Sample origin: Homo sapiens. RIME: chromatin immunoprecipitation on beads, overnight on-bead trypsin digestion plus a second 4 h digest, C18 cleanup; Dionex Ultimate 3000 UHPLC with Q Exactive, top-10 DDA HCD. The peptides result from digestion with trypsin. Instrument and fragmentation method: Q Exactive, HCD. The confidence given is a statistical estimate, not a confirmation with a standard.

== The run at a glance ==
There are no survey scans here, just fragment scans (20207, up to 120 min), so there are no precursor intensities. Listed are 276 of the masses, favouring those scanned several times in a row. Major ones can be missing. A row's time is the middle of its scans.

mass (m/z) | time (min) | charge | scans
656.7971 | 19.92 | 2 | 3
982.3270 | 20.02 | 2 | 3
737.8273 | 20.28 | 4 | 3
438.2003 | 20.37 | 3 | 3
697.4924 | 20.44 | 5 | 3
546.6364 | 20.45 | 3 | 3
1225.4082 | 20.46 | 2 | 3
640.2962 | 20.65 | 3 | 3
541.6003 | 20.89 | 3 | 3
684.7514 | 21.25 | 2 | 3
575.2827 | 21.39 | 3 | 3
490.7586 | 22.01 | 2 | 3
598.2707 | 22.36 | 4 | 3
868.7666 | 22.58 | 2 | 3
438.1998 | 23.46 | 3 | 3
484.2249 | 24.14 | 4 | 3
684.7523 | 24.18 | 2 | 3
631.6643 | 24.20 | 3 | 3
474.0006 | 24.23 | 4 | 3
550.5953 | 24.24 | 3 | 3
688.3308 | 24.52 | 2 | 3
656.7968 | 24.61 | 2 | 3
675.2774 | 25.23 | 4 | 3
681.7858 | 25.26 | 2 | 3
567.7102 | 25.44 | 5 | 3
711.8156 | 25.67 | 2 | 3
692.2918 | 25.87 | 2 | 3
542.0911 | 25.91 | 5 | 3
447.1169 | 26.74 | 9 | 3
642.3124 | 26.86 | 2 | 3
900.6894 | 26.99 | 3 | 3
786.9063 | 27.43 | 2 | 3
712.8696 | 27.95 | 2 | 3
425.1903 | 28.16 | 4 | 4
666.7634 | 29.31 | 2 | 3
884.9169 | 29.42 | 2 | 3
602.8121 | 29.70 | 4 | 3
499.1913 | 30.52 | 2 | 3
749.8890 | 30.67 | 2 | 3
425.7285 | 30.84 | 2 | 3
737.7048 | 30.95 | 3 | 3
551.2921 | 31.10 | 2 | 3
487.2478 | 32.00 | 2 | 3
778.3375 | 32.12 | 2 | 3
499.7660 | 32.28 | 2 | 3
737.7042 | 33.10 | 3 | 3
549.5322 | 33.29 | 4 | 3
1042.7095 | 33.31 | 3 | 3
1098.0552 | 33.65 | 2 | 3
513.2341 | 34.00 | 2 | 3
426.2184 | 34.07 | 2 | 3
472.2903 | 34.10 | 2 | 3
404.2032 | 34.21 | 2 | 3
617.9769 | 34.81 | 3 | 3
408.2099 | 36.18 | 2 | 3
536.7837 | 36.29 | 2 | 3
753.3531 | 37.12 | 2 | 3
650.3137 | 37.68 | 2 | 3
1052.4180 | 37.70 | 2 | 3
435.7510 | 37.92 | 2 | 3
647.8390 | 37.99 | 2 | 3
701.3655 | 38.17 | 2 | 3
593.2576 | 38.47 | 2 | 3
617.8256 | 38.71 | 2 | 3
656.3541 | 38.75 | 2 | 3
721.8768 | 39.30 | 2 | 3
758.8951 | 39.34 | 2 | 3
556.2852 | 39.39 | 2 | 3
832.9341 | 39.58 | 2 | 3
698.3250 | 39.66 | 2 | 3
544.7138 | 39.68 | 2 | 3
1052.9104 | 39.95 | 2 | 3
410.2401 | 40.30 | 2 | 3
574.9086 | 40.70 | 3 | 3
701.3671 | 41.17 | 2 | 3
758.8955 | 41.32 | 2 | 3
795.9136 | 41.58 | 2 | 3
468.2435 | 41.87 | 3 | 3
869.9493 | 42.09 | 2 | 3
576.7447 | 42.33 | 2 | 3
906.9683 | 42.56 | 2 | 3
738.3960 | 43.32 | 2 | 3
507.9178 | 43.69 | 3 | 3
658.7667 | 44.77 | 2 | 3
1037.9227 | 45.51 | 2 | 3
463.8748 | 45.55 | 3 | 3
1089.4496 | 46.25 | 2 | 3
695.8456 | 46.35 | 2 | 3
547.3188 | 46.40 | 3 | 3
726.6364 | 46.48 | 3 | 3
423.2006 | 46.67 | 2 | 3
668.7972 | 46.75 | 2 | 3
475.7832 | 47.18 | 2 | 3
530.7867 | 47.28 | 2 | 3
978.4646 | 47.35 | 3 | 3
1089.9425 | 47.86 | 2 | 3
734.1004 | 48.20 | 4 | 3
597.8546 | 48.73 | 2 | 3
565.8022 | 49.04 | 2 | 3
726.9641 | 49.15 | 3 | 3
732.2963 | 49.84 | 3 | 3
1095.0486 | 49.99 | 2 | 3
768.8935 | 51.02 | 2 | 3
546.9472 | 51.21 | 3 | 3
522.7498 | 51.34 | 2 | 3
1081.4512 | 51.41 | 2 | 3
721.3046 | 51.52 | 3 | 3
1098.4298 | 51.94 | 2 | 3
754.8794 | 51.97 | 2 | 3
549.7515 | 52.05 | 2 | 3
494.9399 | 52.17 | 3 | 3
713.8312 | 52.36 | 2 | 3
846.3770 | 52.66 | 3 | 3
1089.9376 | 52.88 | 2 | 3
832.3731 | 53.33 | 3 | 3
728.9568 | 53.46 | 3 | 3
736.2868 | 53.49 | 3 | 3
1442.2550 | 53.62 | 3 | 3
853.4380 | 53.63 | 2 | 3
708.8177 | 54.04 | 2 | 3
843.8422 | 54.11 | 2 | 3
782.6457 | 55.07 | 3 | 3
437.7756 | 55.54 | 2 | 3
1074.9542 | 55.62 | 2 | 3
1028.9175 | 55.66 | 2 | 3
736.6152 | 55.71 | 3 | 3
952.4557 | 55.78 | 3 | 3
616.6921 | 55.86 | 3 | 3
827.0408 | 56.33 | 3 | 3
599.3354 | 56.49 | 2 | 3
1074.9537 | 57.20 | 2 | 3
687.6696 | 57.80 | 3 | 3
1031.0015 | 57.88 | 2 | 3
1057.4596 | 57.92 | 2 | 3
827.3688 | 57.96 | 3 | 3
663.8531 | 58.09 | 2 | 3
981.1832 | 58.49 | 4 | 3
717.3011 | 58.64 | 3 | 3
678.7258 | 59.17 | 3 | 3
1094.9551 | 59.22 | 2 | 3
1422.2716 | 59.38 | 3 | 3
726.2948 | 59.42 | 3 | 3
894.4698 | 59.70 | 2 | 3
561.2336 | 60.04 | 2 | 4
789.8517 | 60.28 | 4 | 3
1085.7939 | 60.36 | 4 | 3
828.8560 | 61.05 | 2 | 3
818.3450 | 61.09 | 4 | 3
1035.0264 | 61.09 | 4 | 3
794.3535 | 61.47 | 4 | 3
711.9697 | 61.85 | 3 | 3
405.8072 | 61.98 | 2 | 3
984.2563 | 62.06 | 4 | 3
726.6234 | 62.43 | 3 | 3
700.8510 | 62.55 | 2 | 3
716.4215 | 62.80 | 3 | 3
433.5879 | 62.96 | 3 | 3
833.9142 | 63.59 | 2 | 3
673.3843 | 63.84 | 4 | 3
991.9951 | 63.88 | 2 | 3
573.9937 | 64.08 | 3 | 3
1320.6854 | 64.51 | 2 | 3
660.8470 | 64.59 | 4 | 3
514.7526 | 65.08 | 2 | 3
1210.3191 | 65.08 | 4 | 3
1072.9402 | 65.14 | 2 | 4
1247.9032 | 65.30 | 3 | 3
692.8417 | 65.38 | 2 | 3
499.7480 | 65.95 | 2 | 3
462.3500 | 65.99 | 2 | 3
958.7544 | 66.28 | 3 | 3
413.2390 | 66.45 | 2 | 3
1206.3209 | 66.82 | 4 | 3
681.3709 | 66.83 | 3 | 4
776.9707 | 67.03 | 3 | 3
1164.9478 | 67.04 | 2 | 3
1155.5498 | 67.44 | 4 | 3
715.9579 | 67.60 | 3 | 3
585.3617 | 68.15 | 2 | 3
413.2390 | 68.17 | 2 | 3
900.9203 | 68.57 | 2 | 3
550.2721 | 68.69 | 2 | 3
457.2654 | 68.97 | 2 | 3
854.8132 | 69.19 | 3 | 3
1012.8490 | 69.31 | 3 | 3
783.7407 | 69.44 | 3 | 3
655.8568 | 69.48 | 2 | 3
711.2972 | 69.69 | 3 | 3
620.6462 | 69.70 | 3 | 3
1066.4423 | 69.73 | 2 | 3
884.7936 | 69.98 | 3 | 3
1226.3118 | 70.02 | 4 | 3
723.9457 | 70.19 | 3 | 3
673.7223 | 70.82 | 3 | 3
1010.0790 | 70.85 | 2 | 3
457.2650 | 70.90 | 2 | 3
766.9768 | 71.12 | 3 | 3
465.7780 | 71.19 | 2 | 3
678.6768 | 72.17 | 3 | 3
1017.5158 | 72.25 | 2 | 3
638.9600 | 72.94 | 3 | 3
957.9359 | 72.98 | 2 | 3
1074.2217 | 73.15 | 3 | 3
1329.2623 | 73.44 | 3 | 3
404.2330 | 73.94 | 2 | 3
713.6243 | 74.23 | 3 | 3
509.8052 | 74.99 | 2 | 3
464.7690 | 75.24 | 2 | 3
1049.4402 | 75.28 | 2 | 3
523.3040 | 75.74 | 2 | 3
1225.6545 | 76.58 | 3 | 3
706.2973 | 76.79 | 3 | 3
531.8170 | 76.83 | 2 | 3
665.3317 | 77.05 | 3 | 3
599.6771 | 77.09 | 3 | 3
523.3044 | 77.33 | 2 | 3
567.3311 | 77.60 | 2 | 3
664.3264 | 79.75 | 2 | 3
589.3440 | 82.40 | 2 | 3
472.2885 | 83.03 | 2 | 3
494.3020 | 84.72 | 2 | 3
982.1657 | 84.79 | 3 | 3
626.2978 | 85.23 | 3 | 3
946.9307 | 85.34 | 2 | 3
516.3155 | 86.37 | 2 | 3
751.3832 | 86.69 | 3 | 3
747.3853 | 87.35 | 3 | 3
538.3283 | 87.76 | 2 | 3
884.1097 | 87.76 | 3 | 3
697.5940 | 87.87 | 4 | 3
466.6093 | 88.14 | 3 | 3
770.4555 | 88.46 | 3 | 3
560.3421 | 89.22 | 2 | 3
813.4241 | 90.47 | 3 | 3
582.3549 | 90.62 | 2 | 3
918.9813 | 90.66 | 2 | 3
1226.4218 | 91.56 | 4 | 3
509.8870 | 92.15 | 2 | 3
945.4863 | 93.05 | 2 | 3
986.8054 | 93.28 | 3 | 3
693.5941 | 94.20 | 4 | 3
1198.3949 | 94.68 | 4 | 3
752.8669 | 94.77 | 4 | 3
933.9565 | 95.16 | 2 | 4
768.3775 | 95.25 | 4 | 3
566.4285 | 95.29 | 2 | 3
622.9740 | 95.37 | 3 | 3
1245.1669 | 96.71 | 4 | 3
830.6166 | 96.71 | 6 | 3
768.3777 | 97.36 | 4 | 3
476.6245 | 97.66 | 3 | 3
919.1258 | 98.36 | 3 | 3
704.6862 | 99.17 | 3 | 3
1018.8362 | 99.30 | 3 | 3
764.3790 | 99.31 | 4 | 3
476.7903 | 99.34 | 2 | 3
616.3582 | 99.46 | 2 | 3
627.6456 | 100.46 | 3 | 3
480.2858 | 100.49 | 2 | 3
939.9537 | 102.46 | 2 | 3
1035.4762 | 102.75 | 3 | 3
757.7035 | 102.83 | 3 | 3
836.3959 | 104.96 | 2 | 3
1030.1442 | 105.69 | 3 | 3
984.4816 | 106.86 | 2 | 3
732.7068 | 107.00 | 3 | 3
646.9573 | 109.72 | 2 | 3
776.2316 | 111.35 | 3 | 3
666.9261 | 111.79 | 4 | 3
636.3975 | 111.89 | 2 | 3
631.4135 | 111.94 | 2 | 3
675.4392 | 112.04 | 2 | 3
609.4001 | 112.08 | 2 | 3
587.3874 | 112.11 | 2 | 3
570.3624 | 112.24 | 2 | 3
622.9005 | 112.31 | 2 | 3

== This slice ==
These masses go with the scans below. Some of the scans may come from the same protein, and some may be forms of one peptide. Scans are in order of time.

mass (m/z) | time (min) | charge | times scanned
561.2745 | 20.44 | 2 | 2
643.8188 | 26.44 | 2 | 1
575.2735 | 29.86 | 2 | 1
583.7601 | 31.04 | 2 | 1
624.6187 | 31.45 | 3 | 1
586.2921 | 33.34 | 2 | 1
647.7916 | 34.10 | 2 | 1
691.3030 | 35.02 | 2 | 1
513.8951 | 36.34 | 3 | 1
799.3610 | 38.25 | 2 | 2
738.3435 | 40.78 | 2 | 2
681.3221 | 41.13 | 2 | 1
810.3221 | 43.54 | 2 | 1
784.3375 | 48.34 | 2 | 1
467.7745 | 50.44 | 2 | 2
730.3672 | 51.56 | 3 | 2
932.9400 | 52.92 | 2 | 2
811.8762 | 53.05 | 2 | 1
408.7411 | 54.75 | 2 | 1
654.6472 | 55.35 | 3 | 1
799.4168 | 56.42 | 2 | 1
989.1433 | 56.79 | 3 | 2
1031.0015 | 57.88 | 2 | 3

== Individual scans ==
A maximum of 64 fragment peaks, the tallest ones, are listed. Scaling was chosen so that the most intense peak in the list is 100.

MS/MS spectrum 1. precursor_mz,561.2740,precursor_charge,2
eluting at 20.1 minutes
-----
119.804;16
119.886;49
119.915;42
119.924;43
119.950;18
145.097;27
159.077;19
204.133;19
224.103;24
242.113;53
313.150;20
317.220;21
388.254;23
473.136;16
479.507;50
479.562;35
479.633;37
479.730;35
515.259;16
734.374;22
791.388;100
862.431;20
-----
Match: GTTAGSSGDALGK
Probability: 99%
Interpreted peaks: 159.077 b_2 | 204.133 y_2 | 242.113 b_3-H2O | 313.150 b_4-H2O | 317.220 y_3 | 388.254 y_4 | 734.374 y_8 | 791.388 y_9 | 862.431 y_10

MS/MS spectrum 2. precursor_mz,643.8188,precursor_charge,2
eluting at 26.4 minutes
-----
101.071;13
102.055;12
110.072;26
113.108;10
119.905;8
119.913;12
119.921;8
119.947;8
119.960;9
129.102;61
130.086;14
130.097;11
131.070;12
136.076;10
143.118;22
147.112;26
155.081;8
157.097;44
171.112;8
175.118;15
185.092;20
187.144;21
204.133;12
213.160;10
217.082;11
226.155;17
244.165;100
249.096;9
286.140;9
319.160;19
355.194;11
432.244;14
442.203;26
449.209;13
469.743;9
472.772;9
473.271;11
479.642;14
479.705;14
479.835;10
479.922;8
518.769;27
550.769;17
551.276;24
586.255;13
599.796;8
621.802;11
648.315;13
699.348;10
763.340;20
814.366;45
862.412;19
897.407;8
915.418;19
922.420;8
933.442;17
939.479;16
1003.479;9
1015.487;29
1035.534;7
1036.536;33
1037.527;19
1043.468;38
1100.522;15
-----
Match: (+27.99)-RAADGSLDTQPK
Probability: 70%
Close rivals: something else (30%)
Interpreted peaks: 101.071 imm(Q) | 129.102 y_1-H2O | 130.086 y_1-NH3 | 147.112 y_1 | 226.155 y_2-H2O | 244.165 y_2 | 355.194 y_3-NH3 | 442.203 b_4 | 449.209 b_9-H2O 2+ | 473.271 y_4 | 586.255 b_6 | 699.348 b_7 | 814.366 b_8 | 897.407 b_9-H2O | 915.418 b_9 | 1043.468 b_10

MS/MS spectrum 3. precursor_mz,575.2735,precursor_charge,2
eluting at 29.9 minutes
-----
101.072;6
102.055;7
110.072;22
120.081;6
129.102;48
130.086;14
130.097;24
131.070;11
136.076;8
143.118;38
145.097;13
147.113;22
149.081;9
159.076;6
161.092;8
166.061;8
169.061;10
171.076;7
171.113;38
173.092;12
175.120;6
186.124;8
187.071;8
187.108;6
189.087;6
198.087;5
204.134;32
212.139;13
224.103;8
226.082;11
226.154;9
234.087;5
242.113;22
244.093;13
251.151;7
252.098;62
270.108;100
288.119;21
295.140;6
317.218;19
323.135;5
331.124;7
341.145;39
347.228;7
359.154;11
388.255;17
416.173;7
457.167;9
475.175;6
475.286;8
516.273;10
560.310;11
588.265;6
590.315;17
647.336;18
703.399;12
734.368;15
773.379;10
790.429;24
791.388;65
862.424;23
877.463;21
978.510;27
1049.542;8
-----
Compared with scan 1, the neutral mass is about 28.00 Da heavier. Shared peaks include scan 1's y_2, y_3, y_4, y_8, y_9 and y_10. Moved by the same mass: that scan's b_2 to 187.071.
Match: (+27.99)-GTTAGSSGDALGK
Probability: 90%
Interpreted peaks: 129.102 y_1-H2O | 130.086 y_1-NH3 | 143.118 int. LG-CO | 145.097 int. TA-CO | 147.113 y_1 | 159.076 a_2 | 169.061 b_2-H2O | 171.113 int. LG | 173.092 int. TA | 186.124 y_2-H2O | 187.071 b_2 | 187.108 y_2-NH3 | 204.134 y_2 | 244.093 int. GDA | 270.108 b_3-H2O | 288.119 b_3 | 317.218 y_3 | 331.124 int. SGDA | 341.145 b_4-H2O | 359.154 b_4 | 388.255 y_4 | 416.173 b_5 | 647.336 y_7 | 734.368 y_8 | 773.379 y_9-H2O | 791.388 y_9 | 862.424 y_10

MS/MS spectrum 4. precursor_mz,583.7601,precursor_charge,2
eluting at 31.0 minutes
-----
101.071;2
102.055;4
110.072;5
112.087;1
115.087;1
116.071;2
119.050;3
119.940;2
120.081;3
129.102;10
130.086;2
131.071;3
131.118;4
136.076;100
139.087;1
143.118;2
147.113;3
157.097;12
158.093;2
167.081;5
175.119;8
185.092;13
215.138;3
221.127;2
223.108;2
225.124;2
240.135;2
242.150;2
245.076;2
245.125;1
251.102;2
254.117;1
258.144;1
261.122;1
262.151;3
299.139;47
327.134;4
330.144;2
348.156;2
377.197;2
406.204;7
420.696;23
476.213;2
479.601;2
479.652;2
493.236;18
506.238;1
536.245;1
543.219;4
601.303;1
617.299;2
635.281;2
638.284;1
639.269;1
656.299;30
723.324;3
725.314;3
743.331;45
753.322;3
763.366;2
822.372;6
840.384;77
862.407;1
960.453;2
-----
Match: YYPSYSGSSR
Probability: 99%
Interpreted peaks: 112.087 imm(R-NH3) | 136.076 imm(Y) | 157.097 int. PS-CO | 158.093 y_1-NH3 | 167.081 int. PS-H2O | 175.119 y_1 | 185.092 int. PS | 223.108 int. SY-CO | 245.125 y_2-NH3 | 251.102 int. SY | 261.122 int. YP | 262.151 y_2 | 299.139 a_2 | 327.134 b_2 | 330.144 int. YPS-H2O | 348.156 int. YPS | 406.204 y_4 | 420.696 y_8 2+ | 476.213 y_5-NH3 | 493.236 y_5 | 638.284 y_6-H2O | 639.269 y_6-NH3 | 656.299 y_6 | 725.314 y_7-H2O | 743.331 y_7 | 822.372 y_8-H2O | 840.384 y_8

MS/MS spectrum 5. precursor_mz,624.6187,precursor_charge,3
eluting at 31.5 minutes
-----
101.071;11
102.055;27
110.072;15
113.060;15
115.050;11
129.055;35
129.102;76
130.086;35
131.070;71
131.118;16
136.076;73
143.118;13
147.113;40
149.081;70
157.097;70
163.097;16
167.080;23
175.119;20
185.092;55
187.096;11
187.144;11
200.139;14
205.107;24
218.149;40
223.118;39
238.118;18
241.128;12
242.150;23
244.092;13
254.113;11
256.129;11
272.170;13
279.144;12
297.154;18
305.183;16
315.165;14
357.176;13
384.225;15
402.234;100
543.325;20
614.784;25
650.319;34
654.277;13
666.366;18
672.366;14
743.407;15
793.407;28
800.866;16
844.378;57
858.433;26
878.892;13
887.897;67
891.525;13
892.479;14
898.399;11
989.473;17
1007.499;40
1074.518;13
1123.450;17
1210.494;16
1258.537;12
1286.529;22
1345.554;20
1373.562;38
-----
Match: PSSGEDYGRDATAYPSAK
Probability: 99%
Interpreted peaks: 102.055 imm(E) | 129.102 y_1-H2O | 130.086 y_1-NH3 | 136.076 imm(Y) | 147.113 y_1 | 157.097 a_2 | 167.080 b_2-H2O | 185.092 b_2 | 200.139 y_2-H2O | 218.149 y_2 | 238.118 int. PSA-H2O | 254.113 b_3-H2O | 256.129 int. PSA | 305.183 y_3 | 384.225 y_4-H2O | 402.234 y_4 | 650.319 y_12 2+ | 654.277 b_13 2+ | 800.866 y_15 2+ | 844.378 y_16 2+ | 878.892 y_17-H2O 2+ | 887.897 y_17 2+

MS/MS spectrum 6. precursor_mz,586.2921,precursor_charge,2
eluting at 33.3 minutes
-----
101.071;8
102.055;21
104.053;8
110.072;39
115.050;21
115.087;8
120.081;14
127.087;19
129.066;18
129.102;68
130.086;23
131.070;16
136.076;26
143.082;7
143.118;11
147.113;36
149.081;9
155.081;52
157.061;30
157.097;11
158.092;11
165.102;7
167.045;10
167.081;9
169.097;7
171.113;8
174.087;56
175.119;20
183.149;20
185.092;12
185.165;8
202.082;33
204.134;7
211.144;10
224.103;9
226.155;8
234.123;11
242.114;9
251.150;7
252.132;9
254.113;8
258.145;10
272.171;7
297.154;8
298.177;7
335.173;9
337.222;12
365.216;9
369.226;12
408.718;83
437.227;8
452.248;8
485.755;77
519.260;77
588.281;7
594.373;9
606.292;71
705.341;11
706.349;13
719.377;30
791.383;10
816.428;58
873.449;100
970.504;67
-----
Match: NSPGPLSPSGMK
Probability: 99%
Interpreted peaks: 104.053 imm(M) | 127.087 int. PG-CO | 129.102 y_1-H2O | 130.086 y_1-NH3 | 147.113 y_1 | 155.081 int. PG | 157.097 int. SP-CO | 167.081 int. SP-H2O | 174.087 a_2 | 183.149 int. PL-CO | 185.092 int. SP | 202.082 b_2 | 211.144 int. PL | 224.103 int. SPG-H2O | 242.114 int. SPG | 252.132 int. PGP | 298.177 int. PLS | 335.173 y_3 | 365.216 int. PGPL | 408.718 y_8 2+ | 437.227 y_9 2+ | 452.248 int. PGPLS | 485.755 y_10 2+ | 519.260 y_5 | 588.281 y_6-H2O | 606.292 y_6 | 719.377 y_7 | 816.428 y_8 | 873.449 y_9 | 970.504 y_10

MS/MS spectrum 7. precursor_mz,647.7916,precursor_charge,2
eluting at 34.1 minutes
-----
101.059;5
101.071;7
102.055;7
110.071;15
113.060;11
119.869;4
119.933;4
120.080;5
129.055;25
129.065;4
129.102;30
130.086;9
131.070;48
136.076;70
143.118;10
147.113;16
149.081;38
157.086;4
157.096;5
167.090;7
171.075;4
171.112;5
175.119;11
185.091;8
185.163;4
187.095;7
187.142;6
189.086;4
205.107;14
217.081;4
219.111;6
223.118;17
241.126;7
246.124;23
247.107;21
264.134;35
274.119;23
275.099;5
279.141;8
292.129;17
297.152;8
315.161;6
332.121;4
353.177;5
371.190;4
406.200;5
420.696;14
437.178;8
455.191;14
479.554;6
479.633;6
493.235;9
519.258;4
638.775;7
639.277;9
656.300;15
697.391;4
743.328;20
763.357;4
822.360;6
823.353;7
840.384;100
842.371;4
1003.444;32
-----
Compared with scan 4, this peptide measures about 128.06 Da heavier. The peaks in common include that scan's y_1, y_4, y_5, y_6, y_7, y_8 and y_8 2+. Moved by the same mass: that scan's b_2 to 455.191 (b_3 here).
Match: QYYPSYSGSSR
Probability: 99%
Interpreted peaks: 101.071 a_1 | 136.076 imm(Y) | 157.096 int. PS-CO | 175.119 y_1 | 185.091 int. PS | 264.134 a_2 | 274.119 b_2-H2O | 275.099 b_2-NH3 | 292.129 b_2 | 406.200 y_4 | 420.696 y_8 2+ | 437.178 b_3-H2O | 455.191 b_3 | 493.235 y_5 | 638.775 p-H2O 2+ | 639.277 b_5 | 656.300 y_6 | 743.328 y_7 | 823.353 y_8-NH3 | 840.384 y_8 | 1003.444 y_9

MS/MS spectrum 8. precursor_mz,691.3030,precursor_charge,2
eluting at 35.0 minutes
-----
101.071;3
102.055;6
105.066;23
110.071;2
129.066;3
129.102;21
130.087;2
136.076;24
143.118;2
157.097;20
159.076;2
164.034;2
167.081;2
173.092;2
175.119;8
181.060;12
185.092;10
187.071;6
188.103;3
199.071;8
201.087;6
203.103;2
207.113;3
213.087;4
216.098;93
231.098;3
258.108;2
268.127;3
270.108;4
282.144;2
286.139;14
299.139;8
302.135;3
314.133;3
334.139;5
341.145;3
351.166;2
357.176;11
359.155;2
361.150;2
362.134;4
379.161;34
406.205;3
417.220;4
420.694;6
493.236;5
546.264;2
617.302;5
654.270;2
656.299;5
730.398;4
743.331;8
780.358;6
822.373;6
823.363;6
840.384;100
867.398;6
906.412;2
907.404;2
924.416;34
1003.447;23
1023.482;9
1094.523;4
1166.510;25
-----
Against scan 7, the neutral mass is about 87.02 Da heavier. Shared peaks include scan 7's y_1, y_4, y_5, y_6, y_7, y_8, y_8 2+ and y_9. Moved by the same mass: scan 7's b_2 to 379.161 (b_3 here).
Match: SQYYPSYSGSSR
Probability: 99%
Interpreted peaks: 101.071 imm(Q) | 136.076 imm(Y) | 157.097 int. PS-CO | 167.081 int. PS-H2O | 175.119 y_1 | 185.092 int. PS | 188.103 a_2 | 199.071 b_2-NH3 | 216.098 b_2 | 351.166 a_3 | 361.150 b_3-H2O | 362.134 b_3-NH3 | 379.161 b_3 | 406.205 y_4 | 420.694 y_8 2+ | 493.236 y_5 | 656.299 y_6 | 743.331 y_7 | 822.373 y_8-H2O | 823.363 y_8-NH3 | 840.384 y_8 | 1003.447 y_9 | 1166.510 y_10

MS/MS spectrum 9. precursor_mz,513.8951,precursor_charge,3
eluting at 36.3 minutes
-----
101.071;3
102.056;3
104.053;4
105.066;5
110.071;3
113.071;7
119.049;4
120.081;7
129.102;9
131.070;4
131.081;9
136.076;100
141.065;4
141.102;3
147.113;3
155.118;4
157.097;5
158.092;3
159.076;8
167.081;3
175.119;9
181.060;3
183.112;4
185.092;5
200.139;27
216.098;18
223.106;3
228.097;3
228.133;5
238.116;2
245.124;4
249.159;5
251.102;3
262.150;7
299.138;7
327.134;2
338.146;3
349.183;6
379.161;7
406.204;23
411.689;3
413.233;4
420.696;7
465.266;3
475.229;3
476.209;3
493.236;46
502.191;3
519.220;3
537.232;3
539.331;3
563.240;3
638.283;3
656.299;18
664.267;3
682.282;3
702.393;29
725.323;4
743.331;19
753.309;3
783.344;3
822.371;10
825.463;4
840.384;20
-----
Relative to scan 8, this peptide measures about 158.07 Da heavier. Shared peaks include scan 8's y_1, y_4, y_5, y_6, y_7, y_8 and y_8 2+. Moved by the same mass: scan 8's b_3 to 537.232 (b_5 here).
Match: GTSQYYPSYSGSSR
Probability: 99%
Interpreted peaks: 101.071 imm(Q) | 131.081 a_2 | 136.076 imm(Y) | 141.065 b_2-H2O | 157.097 int. PS-CO | 158.092 y_1-NH3 | 159.076 b_2 | 167.081 int. PS-H2O | 175.119 y_1 | 185.092 int. PS | 216.098 int. SQ | 223.106 int. SY-CO | 228.097 b_3-H2O | 238.116 y_5-H2O 2+ | 245.124 y_2-NH3 | 251.102 int. SY | 262.150 y_2 | 299.138 int. YY-CO | 327.134 int. YY | 349.183 y_3 | 379.161 int. SQY | 406.204 y_4 | 411.689 y_8-H2O 2+ | 420.696 y_8 2+ | 475.229 y_5-H2O | 476.209 y_5-NH3 | 493.236 y_5 | 519.220 b_5-H2O | 537.232 b_5 | 638.283 y_6-H2O | 656.299 y_6 | 682.282 b_6-H2O | 725.323 y_7-H2O | 743.331 y_7 | 822.371 y_8-H2O | 840.384 y_8

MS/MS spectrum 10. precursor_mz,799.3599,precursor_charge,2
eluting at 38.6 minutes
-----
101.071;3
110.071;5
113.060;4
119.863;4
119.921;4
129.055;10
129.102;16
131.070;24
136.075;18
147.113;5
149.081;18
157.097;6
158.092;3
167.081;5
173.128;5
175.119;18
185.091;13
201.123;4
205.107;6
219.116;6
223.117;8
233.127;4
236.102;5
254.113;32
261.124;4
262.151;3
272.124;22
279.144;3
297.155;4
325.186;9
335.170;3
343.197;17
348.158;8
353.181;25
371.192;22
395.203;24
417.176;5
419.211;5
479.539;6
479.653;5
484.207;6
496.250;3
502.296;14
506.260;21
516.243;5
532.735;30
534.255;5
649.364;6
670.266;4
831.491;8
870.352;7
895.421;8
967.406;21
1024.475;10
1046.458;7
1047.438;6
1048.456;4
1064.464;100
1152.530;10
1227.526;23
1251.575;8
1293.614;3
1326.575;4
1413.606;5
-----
Match: PSSVYPPSSGEDYGR
Probability: 99%
Interpreted peaks: 136.075 imm(Y) | 157.097 a_2 | 158.092 y_1-NH3 | 167.081 b_2-H2O | 175.119 y_1 | 185.091 b_2 | 233.127 int. YP-CO | 254.113 b_3-H2O | 261.124 int. YP | 272.124 b_3 | 343.197 a_4 | 353.181 b_4-H2O | 371.192 b_4 | 395.203 y_3 | 484.207 y_9 2+ | 506.260 a_5 | 516.243 b_5-H2O | 532.735 y_10 2+ | 534.255 b_5 | 870.352 y_8 | 967.406 y_9 | 1046.458 y_10-H2O | 1047.438 y_10-NH3 | 1064.464 y_10 | 1227.526 y_11

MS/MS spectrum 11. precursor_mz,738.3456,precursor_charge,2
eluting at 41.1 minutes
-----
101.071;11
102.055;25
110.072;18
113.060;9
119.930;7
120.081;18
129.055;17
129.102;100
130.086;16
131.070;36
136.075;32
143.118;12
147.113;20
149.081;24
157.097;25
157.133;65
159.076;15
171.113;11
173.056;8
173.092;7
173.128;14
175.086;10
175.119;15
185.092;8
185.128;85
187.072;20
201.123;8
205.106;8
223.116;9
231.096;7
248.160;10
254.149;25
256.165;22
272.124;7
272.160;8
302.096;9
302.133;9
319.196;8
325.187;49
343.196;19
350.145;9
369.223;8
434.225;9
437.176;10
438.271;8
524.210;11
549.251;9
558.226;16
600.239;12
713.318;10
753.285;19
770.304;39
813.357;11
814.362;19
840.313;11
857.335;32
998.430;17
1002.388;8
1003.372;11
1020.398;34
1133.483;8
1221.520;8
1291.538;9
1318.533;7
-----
Match: ALASIYSPDHSSNN
Probability: 99%
Interpreted peaks: 110.072 imm(H) | 136.075 imm(Y) | 157.097 int. SP-CO | 157.133 a_2 | 159.076 int. AS | 173.128 int. SI-CO | 185.092 int. SP | 185.128 b_2 | 201.123 int. SI | 254.149 int. LAS-H2O | 256.165 b_3 | 272.160 int. LAS | 325.187 b_4-H2O | 343.196 b_4 | 350.145 int. PDH | 437.176 int. SPDH | 438.271 b_5-H2O | 524.210 int. PDHSS | 558.226 y_5 | 770.304 y_7 | 840.313 y_8-NH3 | 857.335 y_8 | 1002.388 y_9-H2O | 1003.372 y_9-NH3 | 1020.398 y_9 | 1133.483 y_10

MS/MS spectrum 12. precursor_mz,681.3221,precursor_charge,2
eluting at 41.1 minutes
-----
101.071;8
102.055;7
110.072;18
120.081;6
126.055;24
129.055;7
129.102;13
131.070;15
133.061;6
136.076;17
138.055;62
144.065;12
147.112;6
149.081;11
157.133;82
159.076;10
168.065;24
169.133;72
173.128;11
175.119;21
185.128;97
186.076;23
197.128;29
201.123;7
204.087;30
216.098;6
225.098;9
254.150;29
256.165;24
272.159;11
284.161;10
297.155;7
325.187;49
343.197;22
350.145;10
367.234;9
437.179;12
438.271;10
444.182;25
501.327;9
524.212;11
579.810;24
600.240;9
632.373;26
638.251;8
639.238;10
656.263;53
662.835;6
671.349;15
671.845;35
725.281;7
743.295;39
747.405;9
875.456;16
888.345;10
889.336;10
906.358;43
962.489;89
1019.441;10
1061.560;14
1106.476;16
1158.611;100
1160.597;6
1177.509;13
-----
Against scan 11, this peptide measures about 114.05 Da lighter. Recurring here: that scan's b_2, b_3 and b_4. Shifted by that mass: that scan's y_5 to 444.182 (y_4 here), y_7 to 656.263 (y_6 here), y_8 to 743.295 (y_7 here), y_9 to 906.358 (y_8 here), y_10 to 1019.441 (y_9 here).
Match: ALASIYSPDHSSN
Probability: 99%
Interpreted peaks: 110.072 imm(H) | 133.061 y_1 | 136.076 imm(Y) | 157.133 a_2 | 185.128 b_2 | 254.150 int. LAS-H2O | 256.165 b_3 | 272.159 int. LAS | 325.187 b_4-H2O | 343.197 b_4 | 350.145 int. PDH | 437.179 int. SPDH | 438.271 b_5-H2O | 444.182 y_4 | 524.212 int. PDHSS | 638.251 y_6-H2O | 639.238 y_6-NH3 | 656.263 y_6 | 725.281 y_7-H2O | 743.295 y_7 | 888.345 y_8-H2O | 889.336 y_8-NH3 | 906.358 y_8 | 1019.441 y_9 | 1106.476 y_10 | 1177.509 y_11

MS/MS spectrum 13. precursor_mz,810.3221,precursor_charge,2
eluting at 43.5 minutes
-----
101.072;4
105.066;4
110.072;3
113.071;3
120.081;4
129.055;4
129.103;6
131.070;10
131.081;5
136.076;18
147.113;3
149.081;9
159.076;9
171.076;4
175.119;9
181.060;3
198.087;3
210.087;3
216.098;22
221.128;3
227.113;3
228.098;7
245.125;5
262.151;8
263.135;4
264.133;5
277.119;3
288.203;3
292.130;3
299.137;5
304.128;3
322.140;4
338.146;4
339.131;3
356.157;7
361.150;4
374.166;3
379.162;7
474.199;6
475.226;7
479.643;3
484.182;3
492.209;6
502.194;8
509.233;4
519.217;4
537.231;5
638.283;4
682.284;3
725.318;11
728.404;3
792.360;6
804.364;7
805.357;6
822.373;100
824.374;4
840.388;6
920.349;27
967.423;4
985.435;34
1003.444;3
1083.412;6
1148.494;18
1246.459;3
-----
Compared with scan 9, the neutral mass is about 79.97 Da heavier. Recurring here: scan 9's b_2, b_5, y_1 and y_2. Shifted by that mass: that scan's y_8 to 920.349.
Match: GTSQYYPSYS(+79.97)GSSR
Probability: 60%
Close rivals: GTSQYYPSYSGS(+79.97)SR (35%)
Interpreted peaks under the best match: 101.072 imm(Q) | 131.081 a_2 | 136.076 imm(Y) | 159.076 b_2 | 175.119 y_1 | 198.087 int. SQ-H2O | 216.098 int. SQ | 228.098 b_3-H2O | 245.125 y_2-NH3 | 262.151 y_2 | 264.133 int. QY-CO | 292.130 int. QY | 356.157 b_4-H2O | 361.150 int. SQY-H2O | 374.166 b_4 | 379.162 int. SQY | 475.226 y_5-H3PO4 | 509.233 a_5 | 519.217 b_5-H2O | 537.231 b_5 | 638.283 y_6-H3PO4 | 682.284 b_6-H2O | 725.318 y_7-H3PO4 | 822.373 y_8-H3PO4 | 920.349 y_8 | 985.435 y_9-H3PO4 | 1083.412 y_9 | 1148.494 y_10-H3PO4

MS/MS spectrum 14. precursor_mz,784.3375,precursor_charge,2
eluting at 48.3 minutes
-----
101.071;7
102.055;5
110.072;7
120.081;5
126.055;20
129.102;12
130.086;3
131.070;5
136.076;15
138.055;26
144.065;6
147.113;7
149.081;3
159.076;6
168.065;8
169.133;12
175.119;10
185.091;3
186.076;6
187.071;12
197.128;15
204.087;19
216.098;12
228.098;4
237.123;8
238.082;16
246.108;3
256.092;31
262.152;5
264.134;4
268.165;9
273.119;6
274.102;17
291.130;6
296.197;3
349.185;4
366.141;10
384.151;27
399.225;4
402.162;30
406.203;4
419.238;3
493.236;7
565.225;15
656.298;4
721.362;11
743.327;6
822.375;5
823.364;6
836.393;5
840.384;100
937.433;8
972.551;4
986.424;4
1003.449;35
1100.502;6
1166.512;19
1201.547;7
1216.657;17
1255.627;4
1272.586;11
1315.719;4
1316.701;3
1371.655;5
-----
Against scan 9, this peptide measures about 28.00 Da heavier. Recurring here: that scan's y_1, y_2, y_3, y_4, y_5, y_6, y_7 and y_8. Moved by the same mass: scan 9's b_2 to 187.071, b_5 to 565.225.
Match: (+27.99)-GTSQYYPSYSGSSR
Probability: 85%
Close rivals: something else (15%)
Interpreted peaks: 101.071 imm(Q) | 136.076 imm(Y) | 159.076 a_2 | 175.119 y_1 | 185.091 int. PS | 187.071 b_2 | 216.098 int. SQ | 246.108 a_3 | 256.092 b_3-H2O | 262.152 y_2 | 274.102 b_3 | 349.185 y_3 | 384.151 b_4-H2O | 402.162 b_4 | 406.203 y_4 | 493.236 y_5 | 565.225 b_5 | 656.298 y_6 | 743.327 y_7 | 822.375 y_8-H2O | 823.364 y_8-NH3 | 840.384 y_8 | 986.424 y_9-NH3 | 1003.449 y_9 | 1166.512 y_10

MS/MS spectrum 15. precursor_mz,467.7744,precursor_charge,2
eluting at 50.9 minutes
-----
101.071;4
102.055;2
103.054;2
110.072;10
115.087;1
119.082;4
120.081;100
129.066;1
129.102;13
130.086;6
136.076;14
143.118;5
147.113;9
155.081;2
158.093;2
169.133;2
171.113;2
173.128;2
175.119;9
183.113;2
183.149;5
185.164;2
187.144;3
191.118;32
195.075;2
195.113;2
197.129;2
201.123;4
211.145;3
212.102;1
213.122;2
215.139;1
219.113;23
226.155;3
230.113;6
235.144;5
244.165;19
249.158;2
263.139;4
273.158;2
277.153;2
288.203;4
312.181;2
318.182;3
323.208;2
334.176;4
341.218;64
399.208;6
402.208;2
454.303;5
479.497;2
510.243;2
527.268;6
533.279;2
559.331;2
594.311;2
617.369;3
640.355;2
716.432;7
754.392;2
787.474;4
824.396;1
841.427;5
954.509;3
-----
Match: FAVYLPPK
Probability: 99%
Interpreted peaks: 120.081 imm(F) | 129.102 y_1-H2O | 130.086 y_1-NH3 | 136.076 imm(Y) | 143.118 int. AV-CO | 147.113 y_1 | 171.113 int. AV | 183.149 int. LP-CO | 191.118 a_2 | 195.113 int. PP | 211.145 int. LP | 219.113 b_2 | 226.155 y_2-H2O | 235.144 int. VY-CO | 244.165 y_2 | 249.158 int. YL-CO | 263.139 int. VY | 277.153 int. YL | 318.182 b_3 | 323.208 y_3-H2O | 334.176 int. AVY | 341.218 y_3 | 454.303 y_4 | 617.369 y_5 | 716.432 y_6 | 787.474 y_7

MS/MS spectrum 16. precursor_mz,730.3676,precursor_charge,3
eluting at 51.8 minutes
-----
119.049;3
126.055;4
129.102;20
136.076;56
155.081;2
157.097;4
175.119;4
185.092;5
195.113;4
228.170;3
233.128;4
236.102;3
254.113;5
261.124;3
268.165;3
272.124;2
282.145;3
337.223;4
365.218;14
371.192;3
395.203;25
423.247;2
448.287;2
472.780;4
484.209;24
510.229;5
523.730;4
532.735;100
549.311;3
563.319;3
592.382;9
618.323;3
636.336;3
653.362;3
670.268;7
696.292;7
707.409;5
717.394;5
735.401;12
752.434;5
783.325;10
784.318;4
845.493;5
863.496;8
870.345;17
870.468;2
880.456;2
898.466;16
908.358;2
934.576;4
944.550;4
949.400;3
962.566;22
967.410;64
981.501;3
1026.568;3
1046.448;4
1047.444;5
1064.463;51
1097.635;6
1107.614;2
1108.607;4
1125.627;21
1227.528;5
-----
Relative to scan 10, the neutral mass is about 591.38 Da heavier. Recurring here: scan 10's y_1, y_3, y_9, y_9 2+, y_10, y_10 2+ and y_11. Moved by the same mass: scan 10's b_3 to 863.496 (b_9 here), b_4 to 962.566 (b_10 here), b_5 to 1125.627 (b_11 here).
Match: KVPPGLPSSVYPPSSGEDYGR
Probability: 99%
Interpreted peaks: 136.076 imm(Y) | 155.081 int. PG | 157.097 int. PS-CO | 175.119 y_1 | 185.092 int. PS | 195.113 int. PP | 228.170 b_2 | 233.128 int. YP-CO | 254.113 int. PSS-H2O | 261.124 int. YP | 268.165 int. PGL | 272.124 int. PSS | 282.145 int. PPS | 365.218 int. PPGL | 371.192 int. PSSV | 395.203 y_3 | 423.247 b_9-H2O 2+ | 472.780 b_10-H2O 2+ | 484.209 y_9 2+ | 510.229 y_4 | 523.730 y_10-H2O 2+ | 532.735 y_10 2+ | 563.319 b_11 2+ | 592.382 b_6 | 696.292 y_6 | 783.325 y_7 | 845.493 b_9-H2O | 863.496 b_9 | 934.576 a_10 | 944.550 b_10-H2O | 949.400 y_9-H2O | 962.566 b_10 | 967.410 y_9 | 1046.448 y_10-H2O | 1047.444 y_10-NH3 | 1064.463 y_10 | 1097.635 a_11 | 1107.614 b_11-H2O | 1108.607 b_11-NH3 | 1125.627 b_11 | 1227.528 y_11

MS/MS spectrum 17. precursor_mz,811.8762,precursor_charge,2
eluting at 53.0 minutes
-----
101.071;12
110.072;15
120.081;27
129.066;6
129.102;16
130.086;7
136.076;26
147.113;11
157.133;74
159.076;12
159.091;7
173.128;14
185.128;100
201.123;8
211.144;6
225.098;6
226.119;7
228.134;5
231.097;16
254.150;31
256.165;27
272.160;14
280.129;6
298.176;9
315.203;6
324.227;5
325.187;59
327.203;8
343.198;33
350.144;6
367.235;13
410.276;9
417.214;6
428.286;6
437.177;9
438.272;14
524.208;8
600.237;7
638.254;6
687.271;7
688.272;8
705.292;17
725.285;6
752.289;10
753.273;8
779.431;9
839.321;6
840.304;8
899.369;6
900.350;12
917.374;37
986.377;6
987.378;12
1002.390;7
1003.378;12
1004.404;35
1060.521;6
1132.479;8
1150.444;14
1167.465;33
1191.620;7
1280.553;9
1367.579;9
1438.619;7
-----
Compared with scan 11, this peptide measures about 147.06 Da heavier. Recurring here: scan 11's b_2, b_3 and b_4. Shifted by that mass: that scan's y_5 to 705.292 (y_6 here), y_7 to 917.374 (y_8 here), y_8 to 1004.404 (y_9 here), y_9 to 1167.465 (y_10 here), y_10 to 1280.553 (y_11 here).
Match: ALASIYSPDHSSNNF
Probability: 99%
Interpreted peaks: 110.072 imm(H) | 120.081 imm(F) | 136.076 imm(Y) | 157.133 a_2 | 159.076 int. AS | 173.128 int. SI-CO | 185.128 b_2 | 201.123 int. SI | 225.098 int. HS | 254.150 int. LAS-H2O | 256.165 b_3 | 272.160 int. LAS | 280.129 y_2 | 315.203 a_4 | 325.187 b_4-H2O | 343.198 b_4 | 350.144 int. PDH | 437.177 int. SPDH | 438.272 b_5-H2O | 524.208 int. PDHSS | 638.254 int. PDHSSN | 688.272 y_6-NH3 | 705.292 y_6 | 899.369 y_8-H2O | 900.350 y_8-NH3 | 917.374 y_8 | 987.378 y_9-NH3 | 1004.404 y_9 | 1150.444 y_10-NH3 | 1167.465 y_10 | 1280.553 y_11 | 1367.579 y_12 | 1438.619 y_13

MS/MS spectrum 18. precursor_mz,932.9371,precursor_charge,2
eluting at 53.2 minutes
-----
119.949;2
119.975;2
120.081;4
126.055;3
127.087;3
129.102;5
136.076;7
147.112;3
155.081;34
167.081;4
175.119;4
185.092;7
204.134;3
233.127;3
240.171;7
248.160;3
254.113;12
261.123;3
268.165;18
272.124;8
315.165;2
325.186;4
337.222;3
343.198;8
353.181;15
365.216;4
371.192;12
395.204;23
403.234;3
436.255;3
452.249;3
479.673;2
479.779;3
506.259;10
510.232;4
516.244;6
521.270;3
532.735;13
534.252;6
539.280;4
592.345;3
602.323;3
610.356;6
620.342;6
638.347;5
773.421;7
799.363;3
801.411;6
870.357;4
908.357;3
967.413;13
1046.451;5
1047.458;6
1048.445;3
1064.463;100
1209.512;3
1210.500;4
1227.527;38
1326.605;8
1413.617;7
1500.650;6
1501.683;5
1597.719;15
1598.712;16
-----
Relative to scan 10, the neutral mass is about 267.15 Da heavier. Shared peaks include scan 10's y_1, y_3, y_8, y_9, y_10, y_10 2+ and y_11. Moved by the same mass: that scan's b_2 to 452.249 (b_5 here), b_3 to 539.280 (b_6 here), b_4 to 638.347 (b_7 here), b_5 to 801.411 (b_8 here).
Match: PGLPSSVYPPSSGEDYGR
Probability: 99%
Interpreted peaks: 127.087 a_2 | 136.076 imm(Y) | 155.081 b_2 | 167.081 int. PS-H2O | 175.119 y_1 | 185.092 int. PS | 233.127 int. YP-CO | 240.171 a_3 | 254.113 int. PSS-H2O | 261.123 int. YP | 268.165 b_3 | 272.124 int. PSS | 337.222 a_4 | 365.216 b_4 | 371.192 int. PSSV | 395.204 y_3 | 452.249 b_5 | 510.232 y_4 | 521.270 b_6-H2O | 532.735 y_10 2+ | 534.252 int. PSSVY | 539.280 b_6 | 610.356 a_7 | 620.342 b_7-H2O | 638.347 b_7 | 773.421 a_8 | 799.363 y_15 2+ | 801.411 b_8 | 870.357 y_8 | 967.413 y_9 | 1046.451 y_10-H2O | 1047.458 y_10-H2O M+1 | 1064.463 y_10 | 1209.512 y_11-H2O | 1210.500 y_11-NH3 | 1227.527 y_11 | 1326.605 y_12 | 1413.617 y_13 | 1500.650 y_14 | 1597.719 y_15 | 1598.712 y_15 M+1

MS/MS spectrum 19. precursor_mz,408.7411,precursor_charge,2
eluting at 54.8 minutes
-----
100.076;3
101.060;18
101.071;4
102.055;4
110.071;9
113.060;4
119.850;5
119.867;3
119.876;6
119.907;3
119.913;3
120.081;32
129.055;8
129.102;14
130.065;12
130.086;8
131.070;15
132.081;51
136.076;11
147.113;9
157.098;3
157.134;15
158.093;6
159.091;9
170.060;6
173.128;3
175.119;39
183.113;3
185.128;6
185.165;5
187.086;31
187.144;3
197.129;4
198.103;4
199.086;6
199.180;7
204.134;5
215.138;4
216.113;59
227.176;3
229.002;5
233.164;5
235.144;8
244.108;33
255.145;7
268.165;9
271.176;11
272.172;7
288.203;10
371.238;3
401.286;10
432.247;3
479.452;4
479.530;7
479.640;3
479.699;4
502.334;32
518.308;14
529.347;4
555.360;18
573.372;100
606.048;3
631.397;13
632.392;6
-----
Match: GWATLLR
Probability: 99%
Interpreted peaks: 158.093 y_1-NH3 | 159.091 imm(W) | 175.119 y_1 | 187.144 int. TL-CO | 197.129 int. TL-H2O | 199.180 int. LL-CO | 215.138 int. TL | 216.113 a_2 | 227.176 int. LL | 244.108 b_2 | 271.176 y_2-NH3 | 288.203 y_2 | 401.286 y_3 | 502.334 y_4 | 555.360 y_5-H2O | 573.372 y_5

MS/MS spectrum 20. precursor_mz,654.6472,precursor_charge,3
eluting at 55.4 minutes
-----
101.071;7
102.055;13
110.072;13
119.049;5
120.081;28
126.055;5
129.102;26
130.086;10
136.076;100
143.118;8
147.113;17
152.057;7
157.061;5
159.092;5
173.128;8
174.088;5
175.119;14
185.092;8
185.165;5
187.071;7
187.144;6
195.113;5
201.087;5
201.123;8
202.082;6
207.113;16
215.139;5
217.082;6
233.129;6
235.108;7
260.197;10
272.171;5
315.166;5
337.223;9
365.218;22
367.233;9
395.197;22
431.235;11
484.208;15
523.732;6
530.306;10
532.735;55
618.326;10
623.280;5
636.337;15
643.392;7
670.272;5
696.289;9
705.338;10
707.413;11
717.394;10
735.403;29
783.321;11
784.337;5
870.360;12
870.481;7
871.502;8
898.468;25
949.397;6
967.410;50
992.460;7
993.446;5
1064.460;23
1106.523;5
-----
Relative to scan 18, this peptide measures about 97.06 Da heavier. Shared peaks include scan 18's y_1, y_3, y_8, y_9, y_10 and y_10 2+. Moved by the same mass: scan 18's b_3 to 365.218 (b_4 here), b_6 to 636.337 (b_7 here), b_7 to 735.403 (b_8 here), b_8 to 898.468 (b_9 here).
Match: PPGLPSSVYPPSSGEDYGR
Probability: 99%
Interpreted peaks: 102.055 imm(E) | 136.076 imm(Y) | 175.119 y_1 | 185.092 int. PS | 187.071 int. GE | 195.113 b_2 | 337.223 a_4 | 365.218 b_4 | 395.197 y_3 | 484.208 y_9 2+ | 523.732 y_10-H2O 2+ | 532.735 y_10 2+ | 618.326 b_7-H2O | 636.337 b_7 | 696.289 y_6 | 707.413 a_8 | 717.394 b_8-H2O | 735.403 b_8 | 783.321 y_7 | 870.360 y_8 | 898.468 b_9 | 949.397 y_9-H2O | 967.410 y_9 | 1064.460 y_10

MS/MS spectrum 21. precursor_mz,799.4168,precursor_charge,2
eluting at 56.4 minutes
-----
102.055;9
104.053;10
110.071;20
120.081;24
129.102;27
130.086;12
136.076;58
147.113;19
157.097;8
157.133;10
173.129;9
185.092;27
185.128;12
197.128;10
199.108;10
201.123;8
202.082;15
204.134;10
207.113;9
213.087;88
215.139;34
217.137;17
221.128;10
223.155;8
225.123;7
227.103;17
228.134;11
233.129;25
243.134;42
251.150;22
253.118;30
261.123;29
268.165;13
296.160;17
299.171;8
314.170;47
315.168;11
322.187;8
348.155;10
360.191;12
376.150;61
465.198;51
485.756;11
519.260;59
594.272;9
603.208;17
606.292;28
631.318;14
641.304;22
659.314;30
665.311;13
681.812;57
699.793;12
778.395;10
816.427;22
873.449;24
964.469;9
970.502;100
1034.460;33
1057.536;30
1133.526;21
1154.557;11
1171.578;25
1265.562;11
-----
Relative to scan 6, this peptide measures about 426.25 Da heavier. Recurring here: that scan's y_1, y_5, y_6, y_8, y_9, y_10 and y_10 2+.
Match: ELALNSPGPLSPSGMK
Probability: 99%
Interpreted peaks: 102.055 a_1 | 104.053 imm(M) | 129.102 y_1-H2O | 130.086 y_1-NH3 | 147.113 y_1 | 215.139 a_2 | 225.123 b_2-H2O | 243.134 b_2 | 261.123 y_2-NH3 | 268.165 int. GPL | 296.160 b_3-H2O | 299.171 int. ALN | 314.170 b_3 | 315.168 int. LNS | 485.756 y_10 2+ | 519.260 y_5 | 606.292 y_6 | 816.427 y_8 | 873.449 y_9 | 970.502 y_10 | 1057.536 y_11 | 1154.557 y_12-NH3 | 1171.578 y_12

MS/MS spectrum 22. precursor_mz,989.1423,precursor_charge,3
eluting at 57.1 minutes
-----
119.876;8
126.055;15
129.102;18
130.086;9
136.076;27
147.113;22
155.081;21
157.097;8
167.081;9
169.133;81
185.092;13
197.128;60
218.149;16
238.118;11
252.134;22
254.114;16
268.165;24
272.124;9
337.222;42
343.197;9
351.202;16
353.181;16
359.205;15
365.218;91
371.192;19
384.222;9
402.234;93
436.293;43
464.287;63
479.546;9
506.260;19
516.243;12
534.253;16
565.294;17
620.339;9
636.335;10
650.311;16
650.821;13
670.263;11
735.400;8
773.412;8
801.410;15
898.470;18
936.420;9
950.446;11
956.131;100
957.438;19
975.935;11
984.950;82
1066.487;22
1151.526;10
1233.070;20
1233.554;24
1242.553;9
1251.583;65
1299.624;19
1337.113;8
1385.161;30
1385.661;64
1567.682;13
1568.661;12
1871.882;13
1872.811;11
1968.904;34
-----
Against scan 5, the neutral mass is about 1093.57 Da heavier. Shared peaks include that scan's y_1, y_2, y_4 and y_12 2+.
Match: VPPGLPSSVYPPSSGEDYGRDATAYPSAK
Probability: 90%
Interpreted peaks: 129.102 y_1-H2O | 130.086 y_1-NH3 | 136.076 imm(Y) | 147.113 y_1 | 155.081 int. PG | 157.097 int. PS-CO | 167.081 int. PS-H2O | 169.133 a_2 | 185.092 int. PS | 197.128 b_2 | 218.149 y_2 | 252.134 int. PPG | 254.114 int. PSS-H2O | 268.165 int. PGL | 272.124 int. PSS | 351.202 b_4 | 365.218 int. PPGL | 371.192 int. PSSV | 384.222 y_4-H2O | 402.234 y_4 | 436.293 a_5 | 464.287 b_5 | 534.253 int. PSSVY | 565.294 y_5 | 636.335 y_6 | 650.311 y_12 2+ | 735.400 b_8 | 936.420 y_18 2+ | 975.935 y_19-H2O 2+ | 984.950 y_19 2+ | 1066.487 y_20 2+ | 1242.553 y_24-H2O 2+ | 1251.583 y_24 2+ | 1299.624 y_12 | 1385.161 y_27 2+ | 1385.661 y_27 2+ M+1 | 1968.904 y_19

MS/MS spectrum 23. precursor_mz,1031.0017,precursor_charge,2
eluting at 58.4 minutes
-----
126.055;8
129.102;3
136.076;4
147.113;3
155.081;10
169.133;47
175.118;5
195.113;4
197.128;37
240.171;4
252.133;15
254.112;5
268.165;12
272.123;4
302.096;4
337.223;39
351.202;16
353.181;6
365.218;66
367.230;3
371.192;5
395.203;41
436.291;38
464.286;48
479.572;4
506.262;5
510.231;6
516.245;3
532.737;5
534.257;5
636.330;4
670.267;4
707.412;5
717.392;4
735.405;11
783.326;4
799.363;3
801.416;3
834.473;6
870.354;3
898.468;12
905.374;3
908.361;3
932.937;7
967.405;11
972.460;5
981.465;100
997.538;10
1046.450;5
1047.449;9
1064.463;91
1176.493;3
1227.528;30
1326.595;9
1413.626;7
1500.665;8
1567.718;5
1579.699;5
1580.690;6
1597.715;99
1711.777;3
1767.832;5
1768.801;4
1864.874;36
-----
Against scan 20, this peptide measures about 99.07 Da heavier. Shared peaks include scan 20's y_1, y_3, y_7, y_8, y_9, y_10 and y_10 2+. Shifted by that mass: that scan's b_4 to 464.286 (b_5 here), b_7 to 735.405 (b_8 here), b_8 to 834.473 (b_9 here), b_9 to 997.538 (b_10 here).
Match: VPPGLPSSVYPPSSGEDYGR
Probability: 99%
Interpreted peaks: 136.076 imm(Y) | 155.081 int. PG | 169.133 a_2 | 175.118 y_1 | 195.113 int. PP | 197.128 b_2 | 252.133 int. PPG | 254.112 int. PSS-H2O | 268.165 int. PGL | 272.123 int. PSS | 302.096 int. GED | 351.202 b_4 | 365.218 int. PPGL | 371.192 int. PSSV | 395.203 y_3 | 436.291 a_5 | 464.286 b_5 | 510.231 y_4 | 532.737 y_10 2+ | 534.257 int. PSSVY | 707.412 a_8 | 717.392 b_8-H2O | 735.405 b_8 | 783.326 y_7 | 799.363 y_15 2+ | 834.473 b_9 | 870.354 y_8 | 932.937 y_18 2+ | 967.405 y_9 | 972.460 y_19-H2O 2+ | 981.465 y_19 2+ | 997.538 b_10 | 1046.450 y_10-H2O | 1047.449 y_10-NH3 | 1064.463 y_10 | 1227.528 y_11 | 1326.595 y_12 | 1413.626 y_13 | 1500.665 y_14 | 1579.699 y_15-H2O | 1580.690 y_15-NH3 | 1597.715 y_15 | 1767.832 y_17 | 1864.874 y_18

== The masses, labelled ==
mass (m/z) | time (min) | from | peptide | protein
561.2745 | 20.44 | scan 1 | GTTAGSSGDALGK | TCF3
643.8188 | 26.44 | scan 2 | (+27.99)-RAADGSLDTQPK (uncertain) | TCF3, if the peptide is right
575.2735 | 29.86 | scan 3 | (+27.99)-GTTAGSSGDALGK | TCF3
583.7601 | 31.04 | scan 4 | YYPSYSGSSR | TCF3
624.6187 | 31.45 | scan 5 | PSSGEDYGRDATAYPSAK | TCF3
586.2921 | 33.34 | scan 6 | NSPGPLSPSGMK | TCF3
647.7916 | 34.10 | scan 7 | QYYPSYSGSSR | TCF3
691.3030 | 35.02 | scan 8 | SQYYPSYSGSSR | TCF3
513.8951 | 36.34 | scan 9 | GTSQYYPSYSGSSR | TCF3
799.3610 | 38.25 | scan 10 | PSSVYPPSSGEDYGR | TCF3
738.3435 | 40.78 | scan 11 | ALASIYSPDHSSNN | TCF3
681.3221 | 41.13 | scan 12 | ALASIYSPDHSSN | TCF3
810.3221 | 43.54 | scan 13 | GTSQYYPSYS(+79.97)GSSR (site uncertain) | TCF3
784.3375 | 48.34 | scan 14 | (+27.99)-GTSQYYPSYSGSSR | TCF3
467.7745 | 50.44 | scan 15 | FAVYLPPK | ESD
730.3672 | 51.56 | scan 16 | KVPPGLPSSVYPPSSGEDYGR | TCF3
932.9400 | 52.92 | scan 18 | PGLPSSVYPPSSGEDYGR | TCF3
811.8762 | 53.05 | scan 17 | ALASIYSPDHSSNNF | TCF3
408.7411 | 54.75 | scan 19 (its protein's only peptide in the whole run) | GWATLLR | DCAF10 (rests on one peptide)
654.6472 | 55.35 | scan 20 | PPGLPSSVYPPSSGEDYGR | TCF3
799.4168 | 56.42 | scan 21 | ELALNSPGPLSPSGMK | TCF3
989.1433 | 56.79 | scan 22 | VPPGLPSSVYPPSSGEDYGRDATAYPSAK | TCF3
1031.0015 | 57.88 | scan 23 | VPPGLPSSVYPPSSGEDYGR | TCF3

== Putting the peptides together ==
- Scans 1, 3, 4, 5, 6, 7, 8, 9, 10, 11, 12, 13, 14, 16, 17, 18, 20, 21, 22 and 23: 17 peptides of Transcription factor E2-alpha (TCF3, P15923). These scans cover residues 129-158, 175-204 and 322-349 of its 654 residues. Scan 2 may belong here too.